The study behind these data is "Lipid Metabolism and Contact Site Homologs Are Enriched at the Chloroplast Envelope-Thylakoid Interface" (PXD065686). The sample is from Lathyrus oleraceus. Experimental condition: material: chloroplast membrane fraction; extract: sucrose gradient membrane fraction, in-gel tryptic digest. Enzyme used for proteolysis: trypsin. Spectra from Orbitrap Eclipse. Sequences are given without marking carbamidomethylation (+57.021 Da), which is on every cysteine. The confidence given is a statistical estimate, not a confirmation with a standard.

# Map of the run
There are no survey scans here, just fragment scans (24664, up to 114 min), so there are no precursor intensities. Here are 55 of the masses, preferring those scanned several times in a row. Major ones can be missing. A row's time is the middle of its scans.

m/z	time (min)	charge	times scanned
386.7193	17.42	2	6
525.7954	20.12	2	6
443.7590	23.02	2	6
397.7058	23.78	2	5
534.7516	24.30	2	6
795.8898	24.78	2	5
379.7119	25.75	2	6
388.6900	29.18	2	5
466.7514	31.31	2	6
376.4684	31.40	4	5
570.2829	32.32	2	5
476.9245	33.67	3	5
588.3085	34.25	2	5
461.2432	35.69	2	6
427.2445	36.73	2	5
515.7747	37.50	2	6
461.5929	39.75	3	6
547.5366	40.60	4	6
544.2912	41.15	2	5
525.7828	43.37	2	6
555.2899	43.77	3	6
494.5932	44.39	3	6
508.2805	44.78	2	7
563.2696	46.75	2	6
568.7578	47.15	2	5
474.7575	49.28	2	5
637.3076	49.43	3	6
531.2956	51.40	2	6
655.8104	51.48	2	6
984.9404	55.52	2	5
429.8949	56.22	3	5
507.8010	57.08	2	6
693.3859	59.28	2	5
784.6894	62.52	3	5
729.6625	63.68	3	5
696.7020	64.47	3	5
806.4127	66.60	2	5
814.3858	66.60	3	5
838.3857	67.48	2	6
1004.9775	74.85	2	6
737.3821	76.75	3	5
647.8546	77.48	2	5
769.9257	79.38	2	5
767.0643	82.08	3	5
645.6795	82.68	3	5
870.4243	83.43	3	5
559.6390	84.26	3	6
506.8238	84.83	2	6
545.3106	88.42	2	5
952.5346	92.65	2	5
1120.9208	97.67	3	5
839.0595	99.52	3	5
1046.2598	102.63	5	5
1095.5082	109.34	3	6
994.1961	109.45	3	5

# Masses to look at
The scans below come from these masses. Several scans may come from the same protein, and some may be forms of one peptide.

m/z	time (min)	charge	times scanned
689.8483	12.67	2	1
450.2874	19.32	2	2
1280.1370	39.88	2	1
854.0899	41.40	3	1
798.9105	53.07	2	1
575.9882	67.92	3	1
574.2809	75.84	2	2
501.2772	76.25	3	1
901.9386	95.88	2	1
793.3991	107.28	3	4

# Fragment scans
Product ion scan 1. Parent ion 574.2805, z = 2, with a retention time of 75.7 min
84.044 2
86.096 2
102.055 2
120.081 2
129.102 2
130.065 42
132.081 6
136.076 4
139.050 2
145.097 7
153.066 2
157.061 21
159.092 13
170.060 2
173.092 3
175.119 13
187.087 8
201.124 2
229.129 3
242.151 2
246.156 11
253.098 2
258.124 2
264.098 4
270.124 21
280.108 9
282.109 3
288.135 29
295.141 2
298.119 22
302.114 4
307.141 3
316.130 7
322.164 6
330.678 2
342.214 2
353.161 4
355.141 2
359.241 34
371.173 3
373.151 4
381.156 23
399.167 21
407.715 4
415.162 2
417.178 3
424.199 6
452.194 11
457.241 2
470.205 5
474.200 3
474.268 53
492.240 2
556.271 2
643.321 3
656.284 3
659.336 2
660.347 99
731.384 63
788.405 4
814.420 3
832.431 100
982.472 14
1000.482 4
Top candidate: EWTAWDIAR (0.99)
Source protein: Rhodanese domain-containing protein (KIW84_052314, A0A9D4WPK6)
Peaks accounted for: 832.43: y7, 660.35: y5, 731.38: y6, 474.27: y4, 359.24: y3, 288.14: a2, 298.12: b2-H2O, 399.17: b3-H2O, 175.12: y1, 159.09: immonium W, 246.16: y2, 145.10: int. TA-CO, 316.13: b2, 322.16: y5-NH3++, 470.21: b4-H2O, 373.15: int. AWD, 407.72: y7-H2O++, 302.11: int. WD, 474.20: int. TAWD, 229.13: y2-NH3, 173.09: int. TA, 814.42: y7-H2O, 643.32: y5-NH3, 656.28: b5-H2O, 417.18: b3, 457.24: y4-NH3, 330.68: y5++, 86.10: immonium L/I, 258.12: int. AW, 84.04: immonium E-H2O, 342.21: y3-NH3, 102.06: a1

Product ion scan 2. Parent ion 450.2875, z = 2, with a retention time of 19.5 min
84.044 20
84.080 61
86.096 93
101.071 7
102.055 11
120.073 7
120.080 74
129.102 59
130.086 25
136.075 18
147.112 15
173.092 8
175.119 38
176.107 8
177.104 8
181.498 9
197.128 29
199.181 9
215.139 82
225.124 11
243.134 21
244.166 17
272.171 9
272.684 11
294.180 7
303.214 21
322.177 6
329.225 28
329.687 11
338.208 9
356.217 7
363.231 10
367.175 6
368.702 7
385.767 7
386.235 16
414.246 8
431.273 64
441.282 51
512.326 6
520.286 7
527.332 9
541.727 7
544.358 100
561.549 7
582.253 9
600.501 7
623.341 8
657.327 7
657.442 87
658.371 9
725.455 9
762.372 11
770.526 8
Top candidate: ELLLQKR (0.99)
Source protein: Rhodanese domain-containing protein (KIW84_052314, A0A9D4WPK6)
Peaks accounted for: 544.36: y4, 86.10: immonium L/I, 657.44: y5, 215.14: a2, 431.27: y3, 84.08: immonium K-NH3, 441.28: precursor-H2O++, 175.12: y1, 329.23: y5++, 243.13: b2, 303.21: y2, 84.04: immonium E-H2O, 272.68: y4++, 225.12: b2-H2O, 102.06: a1, 363.23: b6++, 725.46: b6, 338.21: b3-H2O, 527.33: y4-NH3, 770.53: y6, 414.25: y3-NH3, 356.22: b3, 385.77: y6++, 101.07: immonium Q

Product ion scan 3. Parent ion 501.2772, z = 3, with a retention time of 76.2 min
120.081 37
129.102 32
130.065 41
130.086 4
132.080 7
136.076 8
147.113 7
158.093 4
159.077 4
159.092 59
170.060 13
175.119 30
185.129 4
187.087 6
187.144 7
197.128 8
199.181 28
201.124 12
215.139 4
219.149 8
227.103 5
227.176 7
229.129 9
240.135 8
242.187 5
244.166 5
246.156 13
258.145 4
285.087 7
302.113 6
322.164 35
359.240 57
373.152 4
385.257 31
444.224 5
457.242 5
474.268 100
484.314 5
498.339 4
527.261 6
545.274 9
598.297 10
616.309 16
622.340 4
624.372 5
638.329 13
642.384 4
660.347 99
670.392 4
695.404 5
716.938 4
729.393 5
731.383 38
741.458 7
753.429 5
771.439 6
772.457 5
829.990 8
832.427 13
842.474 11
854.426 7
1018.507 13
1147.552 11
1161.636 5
Relative to scan 1, this peptide measures about 354.26 Da heavier. Shared peaks include scan 1's y1, y2, y3, y4, y5, y6 and y7. Moved by the same mass: scan 1's b2 to 670.39 (b5 here), b3 to 771.44 (b6 here).
Top candidate: LIKEWTAWDIAR (0.99)
Source protein: Rhodanese domain-containing protein (KIW84_052314, A0A9D4WPK6)
Peaks accounted for: 474.27: y4, 660.35: y5, 159.09: immonium W, 359.24: y3, 731.38: y6, 322.16: y5-NH3++, 175.12: y1, 199.18: a2, 832.43: y7, 638.33: y10++, 1018.51: y8, 246.16: y2, 1147.55: y9, 842.47: b7, 545.27: int. KEWT, 229.13: y2-NH3, 240.14: int. KE-H2O, 227.18: b2, 302.11: int. WD, 771.44: b6, 753.43: b6-H2O, 457.24: y4-NH3, 484.31: b4, 444.22: int. KEW, 242.19: int. IK, 670.39: b5, 158.09: y1-NH3, 258.15: int. KE, 185.13: int. IA, 373.15: int. AWD

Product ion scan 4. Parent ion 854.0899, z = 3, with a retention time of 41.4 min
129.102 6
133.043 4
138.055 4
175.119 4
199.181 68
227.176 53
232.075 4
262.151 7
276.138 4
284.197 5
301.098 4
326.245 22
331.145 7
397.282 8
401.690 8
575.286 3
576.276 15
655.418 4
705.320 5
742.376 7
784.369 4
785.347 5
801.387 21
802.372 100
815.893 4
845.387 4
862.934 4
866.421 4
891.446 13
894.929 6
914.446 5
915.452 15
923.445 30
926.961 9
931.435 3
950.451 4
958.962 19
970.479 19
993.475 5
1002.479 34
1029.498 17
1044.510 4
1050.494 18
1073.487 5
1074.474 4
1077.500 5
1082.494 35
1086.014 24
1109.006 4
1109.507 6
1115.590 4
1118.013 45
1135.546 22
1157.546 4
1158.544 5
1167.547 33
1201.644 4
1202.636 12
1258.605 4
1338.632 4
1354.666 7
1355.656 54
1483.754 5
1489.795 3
Top candidate: IIVACSAGGTM[Oxidation]KPTQNLPEGQQ[Deamidated]SR (0.55); else IIVACSAGGTM[Oxidation]KPTQNLPEGQ[Deamidated]QSR (0.40)
Same sequence; the site is what is uncertain.
Source protein: Rhodanese domain-containing protein (KIW84_052314, A0A9D4WPK6)
Peaks accounted for (top candidate): 802.37: y7, 199.18: a2, 1355.66: y12, 227.18: b2, 1118.01: y21++, 1082.49: y20++, 1002.48: y19++, 1167.55: y22++, 923.45: y17++, 1086.01: y21-CH4SO++, 326.25: b3, 1135.55: y22-CH4SO++, 958.96: y18++, 970.48: y19-CH4SO++, 1050.49: y20-CH4SO++, 1029.50: y9, 915.45: y8, 576.28: y5, 891.45: y17-CH4SO++, 926.96: y18-CH4SO++, 401.69: y7++, 397.28: b4, 742.38: y13++, 331.15: int. VAC, 262.15: y2, 894.93: y16++, 1109.51: y21-NH3++, 705.32: y6, 914.45: y17-H2O++, 284.20: int. IVA, 1073.49: y20-H2O++, 1077.50: b11, 1483.75: y13, 1158.54: y22-H2O++, 993.48: y19-H2O++, 785.35: y7-NH3, 133.04: immonium C(cam), 815.89: y14++, 276.14: int. M[Oxidation]K, 866.42: y15++, 1258.61: y11, 1109.01: y21-H2O++, 175.12: y1, 1338.63: y12-NH3, 232.08: int. AC, 862.93: y16-CH4SO++, 950.45: y18-NH3++

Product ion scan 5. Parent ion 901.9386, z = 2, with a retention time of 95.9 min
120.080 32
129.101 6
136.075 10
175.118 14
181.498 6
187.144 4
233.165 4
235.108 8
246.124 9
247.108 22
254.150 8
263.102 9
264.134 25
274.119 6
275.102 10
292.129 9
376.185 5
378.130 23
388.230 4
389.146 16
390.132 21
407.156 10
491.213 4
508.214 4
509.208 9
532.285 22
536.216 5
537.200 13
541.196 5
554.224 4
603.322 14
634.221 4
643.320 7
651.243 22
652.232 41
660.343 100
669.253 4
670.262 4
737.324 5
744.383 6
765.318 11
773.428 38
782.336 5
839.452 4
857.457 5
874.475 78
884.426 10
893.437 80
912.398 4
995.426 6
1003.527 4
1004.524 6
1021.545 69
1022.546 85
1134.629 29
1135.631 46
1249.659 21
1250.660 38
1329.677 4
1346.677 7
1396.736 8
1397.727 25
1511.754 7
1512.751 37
Top candidate: QYDFDLFTIGAGSGGVR (0.99)
Source protein: Glutathione reductase, chloroplastic/mitochondrial (GR, P27456)
Peaks accounted for: 660.34: y8, 1022.55: y11 M+1, 874.48: y10, 1021.55: y11, 652.23: b5-NH3, 773.43: y9, 120.08: immonium F, 1134.63: y12, 264.13: a2, 378.13: int. DFD, 651.24: b5-H2O, 532.29: y6, 1249.66: y13, 390.13: b3-NH3, 389.15: b3-H2O, 603.32: y7, 175.12: y1, 537.20: b4-NH3, 407.16: b3, 275.10: b2-NH3, 136.08: immonium Y, 292.13: b2, 263.10: int. DF, 235.11: int. DF-CO, 1396.74: y14, 643.32: y8-NH3, 1511.75: y15, 274.12: b2-H2O, 1004.52: y11-NH3, 782.34: b6, 541.20: int. YDFD, 376.19: int. FDL, 536.22: b4-H2O, 388.23: y4, 491.21: int. DFDL, 669.25: b5, 1003.53: y11-H2O, 554.22: b4

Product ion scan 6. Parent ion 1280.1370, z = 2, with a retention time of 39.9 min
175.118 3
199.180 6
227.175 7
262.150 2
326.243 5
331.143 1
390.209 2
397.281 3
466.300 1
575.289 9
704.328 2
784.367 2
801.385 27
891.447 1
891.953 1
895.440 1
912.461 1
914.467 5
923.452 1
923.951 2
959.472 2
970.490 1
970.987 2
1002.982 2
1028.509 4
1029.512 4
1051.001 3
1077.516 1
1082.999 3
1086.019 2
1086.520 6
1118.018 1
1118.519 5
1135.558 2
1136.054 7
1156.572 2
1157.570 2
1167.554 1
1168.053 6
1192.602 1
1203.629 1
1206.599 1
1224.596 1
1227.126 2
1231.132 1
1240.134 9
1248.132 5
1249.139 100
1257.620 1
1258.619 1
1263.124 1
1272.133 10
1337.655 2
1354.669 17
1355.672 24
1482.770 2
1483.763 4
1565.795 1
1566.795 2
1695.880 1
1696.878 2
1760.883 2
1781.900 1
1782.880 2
Top candidate: IIVACSAGGTM[Oxidation]KPTQNLPEGQQSR (0.99)
Source protein: Rhodanese domain-containing protein (KIW84_052314, A0A9D4WPK6)
Peaks accounted for: 801.39: y7, 1355.67: y12 M+1, 1354.67: y12, 575.29: y5, 227.18: b2, 199.18: a2, 1248.13: precursor-CH4SO++, 914.47: y8, 326.24: b3, 1029.51: y9 M+1, 1028.51: y9, 397.28: b4, 175.12: y1, 262.15: y2, 390.21: y3, 1157.57: y10 M+1, 1156.57: y10, 1482.77: y13, 1337.66: y12-NH3, 704.33: y6, 1566.80: y14-CH4SO M+1, 1258.62: y11 M+1, 331.14: int. VAC, 1257.62: y11, 912.46: b10-H2O, 1565.80: y14-CH4SO, 1077.52: b11

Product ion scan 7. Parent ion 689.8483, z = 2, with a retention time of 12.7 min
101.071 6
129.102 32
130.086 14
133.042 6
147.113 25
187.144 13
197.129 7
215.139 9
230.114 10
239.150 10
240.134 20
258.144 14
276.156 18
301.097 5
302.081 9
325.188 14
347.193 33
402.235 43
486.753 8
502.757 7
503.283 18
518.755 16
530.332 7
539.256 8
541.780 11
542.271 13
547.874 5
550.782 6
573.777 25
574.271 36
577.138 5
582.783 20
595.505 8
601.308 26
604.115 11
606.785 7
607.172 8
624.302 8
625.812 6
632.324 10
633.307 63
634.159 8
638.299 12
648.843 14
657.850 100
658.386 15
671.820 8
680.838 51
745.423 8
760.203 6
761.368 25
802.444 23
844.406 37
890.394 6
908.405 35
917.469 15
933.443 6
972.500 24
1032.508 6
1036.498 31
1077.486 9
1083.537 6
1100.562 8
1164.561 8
Top candidate: ITQKM[Oxidation]EEGVAEK (0.99)
Source protein: Protein vte6 (KIW84_056537, A0A9D4WYK1)
Peaks accounted for: 657.85: precursor-CH4SO++, 633.31: y11++, 680.84: precursor-H2O++, 844.41: y8-CH4SO, 574.27: y10-NH3++, 908.41: y8, 347.19: y3, 129.10: y1-H2O, 1036.50: y9, 601.31: b5-NH3, 761.37: y7, 147.11: y1, 573.78: y10-H2O++, 972.50: y9-CH4SO, 582.78: y10++, 276.16: y2, 503.28: y5, 518.76: y9++, 258.14: y2-H2O, 325.19: b3-H2O, 130.09: y1-NH3, 187.14: a2, 632.32: y6, 230.11: int. TQ, 215.14: b2, 1100.56: y10-CH4SO, 486.75: y9-CH4SO++, 624.30: y11-H2O++, 1164.56: y10, 197.13: b2-H2O, 1032.51: b9, 101.07: immonium Q, 890.39: y8-H2O, 933.44: b8, 550.78: y10-CH4SO++

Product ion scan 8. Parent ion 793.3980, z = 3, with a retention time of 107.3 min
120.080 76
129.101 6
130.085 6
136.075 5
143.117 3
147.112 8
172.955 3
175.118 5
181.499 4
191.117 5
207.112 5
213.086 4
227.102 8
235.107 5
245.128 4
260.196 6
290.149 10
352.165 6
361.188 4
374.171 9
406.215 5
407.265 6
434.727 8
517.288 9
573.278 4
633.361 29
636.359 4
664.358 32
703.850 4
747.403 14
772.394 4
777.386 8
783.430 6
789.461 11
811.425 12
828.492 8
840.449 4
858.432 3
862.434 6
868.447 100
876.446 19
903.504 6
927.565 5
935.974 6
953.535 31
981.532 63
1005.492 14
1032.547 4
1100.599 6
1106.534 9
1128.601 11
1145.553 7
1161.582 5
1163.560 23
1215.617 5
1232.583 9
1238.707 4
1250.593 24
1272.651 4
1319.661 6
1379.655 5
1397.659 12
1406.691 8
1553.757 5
Top candidate: RAAFAFFGIFSGTEENPEFIK (0.99)
Source protein: Rhodanese domain-containing protein (KIW84_052314, A0A9D4WPK6)
Peaks accounted for: 868.45: b8, 120.08: immonium F, 981.53: b9, 664.36: b6, 953.54: a9, 633.36: y5, 1250.59: y11, 1163.56: y10, 876.45: y7, 1005.49: y8, 747.40: y6, 811.43: b7, 1397.66: y12, 1128.60: b10, 290.15: int. AAF, 517.29: b5, 374.17: int. PEF, 1106.53: y9, 1232.58: y11-H2O, 434.73: b8++, 147.11: y1, 227.10: int. PE, 1145.55: y10-H2O, 1100.60: a10, 130.09: y1-NH3, 783.43: a7, 260.20: y2, 129.10: y1-H2O, 407.27: y3, 352.17: int. FFG, 1379.66: y12-H2O, 406.22: b7++, 235.11: int. FS, 207.11: int. FS-CO, 840.45: a8, 636.36: a6, 1272.65: b12, 361.19: int. AAFA, 573.28: y10-H2O++, 858.43: y7-H2O

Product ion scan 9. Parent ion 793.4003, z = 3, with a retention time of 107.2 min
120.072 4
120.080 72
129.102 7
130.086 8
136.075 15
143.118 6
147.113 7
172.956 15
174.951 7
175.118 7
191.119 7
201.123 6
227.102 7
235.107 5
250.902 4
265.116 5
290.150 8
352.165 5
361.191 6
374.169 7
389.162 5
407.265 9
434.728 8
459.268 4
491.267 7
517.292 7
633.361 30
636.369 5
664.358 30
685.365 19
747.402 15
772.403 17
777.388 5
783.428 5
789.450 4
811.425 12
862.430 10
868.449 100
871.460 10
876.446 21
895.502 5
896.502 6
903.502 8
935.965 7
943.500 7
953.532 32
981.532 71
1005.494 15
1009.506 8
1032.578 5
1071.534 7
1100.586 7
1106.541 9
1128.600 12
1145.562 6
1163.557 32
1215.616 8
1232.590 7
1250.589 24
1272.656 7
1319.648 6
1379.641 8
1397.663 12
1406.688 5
The same precursor as scan 8 and at about the same time. The peaks in common include scan 8's y5, y6, y7, y8, y9, y10, y11 and y12.
Top candidate: RAAFAFFGIFSGTEENPEFIK (0.99)
Source protein: Rhodanese domain-containing protein (KIW84_052314, A0A9D4WPK6)
Peaks accounted for: 868.45: b8, 120.08: immonium F, 981.53: b9, 953.53: a9, 1163.56: y10, 664.36: b6, 633.36: y5, 1250.59: y11, 876.45: y7, 1005.49: y8, 747.40: y6, 1397.66: y12, 811.43: b7, 1128.60: b10, 1106.54: y9, 407.27: y3, 290.15: int. AAF, 130.09: y1-NH3, 1379.64: y12-H2O, 434.73: b8++, 517.29: b5, 129.10: y1-H2O, 1232.59: y11-H2O, 147.11: y1, 374.17: int. PEF, 1272.66: b12, 227.10: int. PE, 491.27: b9++, 235.11: int. FS, 352.17: int. FFG, 783.43: a7

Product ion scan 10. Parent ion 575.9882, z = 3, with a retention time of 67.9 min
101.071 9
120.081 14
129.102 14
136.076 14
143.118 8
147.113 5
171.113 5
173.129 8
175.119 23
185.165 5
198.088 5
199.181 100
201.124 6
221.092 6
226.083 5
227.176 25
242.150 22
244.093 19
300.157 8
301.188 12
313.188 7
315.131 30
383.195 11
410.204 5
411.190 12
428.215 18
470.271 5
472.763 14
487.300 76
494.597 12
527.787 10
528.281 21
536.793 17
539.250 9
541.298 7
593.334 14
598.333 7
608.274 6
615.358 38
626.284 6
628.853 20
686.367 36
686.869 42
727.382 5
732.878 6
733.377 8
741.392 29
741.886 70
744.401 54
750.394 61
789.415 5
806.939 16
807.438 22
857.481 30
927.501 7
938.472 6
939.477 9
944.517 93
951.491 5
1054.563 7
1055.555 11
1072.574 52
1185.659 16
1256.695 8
Top candidate: LLQDALQSLEQPSKR (0.99)
Source protein: 16S rRNA processing protein RimM (KIW84_071706, A0A9D4ZU32)
Peaks accounted for: 199.18: a2, 944.52: y8, 487.30: y4, 741.89: y13-NH3++, 750.39: y13++, 744.40: y6, 1072.57: y9, 686.87: y12++ M+1, 615.36: y5, 686.37: y12++, 315.13: int. QDA, 857.48: y7, 741.39: y13-H2O++, 227.18: b2, 175.12: y1, 242.15: int. LQ, 807.44: y14++ M+1, 528.28: y9-NH3++, 628.85: y11++, 244.09: int. QD, 428.22: int. LQDA, 536.79: y9++, 1185.66: y10, 806.94: y14++, 593.33: y10++, 472.76: y8++, 1055.56: y9-NH3, 527.79: y9-H2O++, 101.07: immonium Q, 1256.70: y11, 173.13: int. SL-CO, 300.16: int. DAL, 541.30: b5, 598.33: y5-NH3, 1054.56: y9-H2O, 313.19: int. ALQ, 201.12: int. SL, 470.27: y4-NH3

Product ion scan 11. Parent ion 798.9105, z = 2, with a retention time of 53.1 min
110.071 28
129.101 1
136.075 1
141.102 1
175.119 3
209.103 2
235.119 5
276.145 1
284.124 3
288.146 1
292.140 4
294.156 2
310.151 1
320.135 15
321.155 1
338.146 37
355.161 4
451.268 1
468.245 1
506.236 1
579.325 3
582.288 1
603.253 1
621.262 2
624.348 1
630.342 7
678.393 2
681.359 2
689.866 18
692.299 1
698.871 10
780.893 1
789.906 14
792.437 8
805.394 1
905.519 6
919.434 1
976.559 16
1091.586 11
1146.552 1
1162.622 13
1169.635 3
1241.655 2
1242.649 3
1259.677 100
Top candidate: EAHPADAINVQIYR (0.99)
Source protein: Rhodanese domain-containing protein (KIW84_052314, A0A9D4WPK6)
Peaks accounted for: 1259.68: y11, 338.15: b3, 110.07: immonium H, 689.87: y12-H2O++, 976.56: y8, 320.14: b3-H2O, 789.91: precursor-H2O++, 1162.62: y10, 1091.59: y9, 698.87: y12++, 792.44: y6, 630.34: y11++, 905.52: y7, 235.12: int. HP, 355.16: int. PADA, 175.12: y1, 579.33: y4, 284.12: int. PAD, 1242.65: y11-NH3, 621.26: b6, 678.39: y5, 209.10: int. AH, 1241.66: y11-H2O, 603.25: b6-H2O, 692.30: b7, 468.25: int. PADAI, 451.27: y3, 582.29: int. PADAIN, 1146.55: b11, 506.24: b5, 321.16: y2-NH3, 310.15: a3, 919.43: b9, 136.08: immonium Y

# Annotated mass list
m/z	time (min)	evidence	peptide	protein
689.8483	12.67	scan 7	ITQKM[Oxidation]EEGVAEK	Protein vte6 (A0A9D4WYK1)
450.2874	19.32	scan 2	ELLLQKR	Rhodanese domain-containing protein (A0A9D4WPK6)
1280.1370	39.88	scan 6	IIVACSAGGTM[Oxidation]KPTQNLPEGQQSR	Rhodanese domain-containing protein (A0A9D4WPK6)
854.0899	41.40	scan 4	IIVACSAGGTM[Oxidation]KPTQNLPEGQQ[Deamidated]SR (site uncertain)	Rhodanese domain-containing protein (A0A9D4WPK6)
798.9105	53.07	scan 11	EAHPADAINVQIYR	Rhodanese domain-containing protein (A0A9D4WPK6)
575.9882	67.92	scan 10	LLQDALQSLEQPSKR	16S rRNA processing protein RimM (A0A9D4ZU32)
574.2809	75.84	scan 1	EWTAWDIAR	Rhodanese domain-containing protein (A0A9D4WPK6)
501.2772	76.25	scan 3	LIKEWTAWDIAR	Rhodanese domain-containing protein (A0A9D4WPK6)
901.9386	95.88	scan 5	QYDFDLFTIGAGSGGVR	GR
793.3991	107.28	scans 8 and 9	RAAFAFFGIFSGTEENPEFIK	Rhodanese domain-containing protein (A0A9D4WPK6)

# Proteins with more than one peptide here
- Scans 1, 2, 3, 4, 6, 8, 9 and 11: 6 peptides of Rhodanese domain-containing protein (KIW84_052314, A0A9D4WPK6). These scans cover residues 79-85, 116-162 and 174-197 of its 234 residues.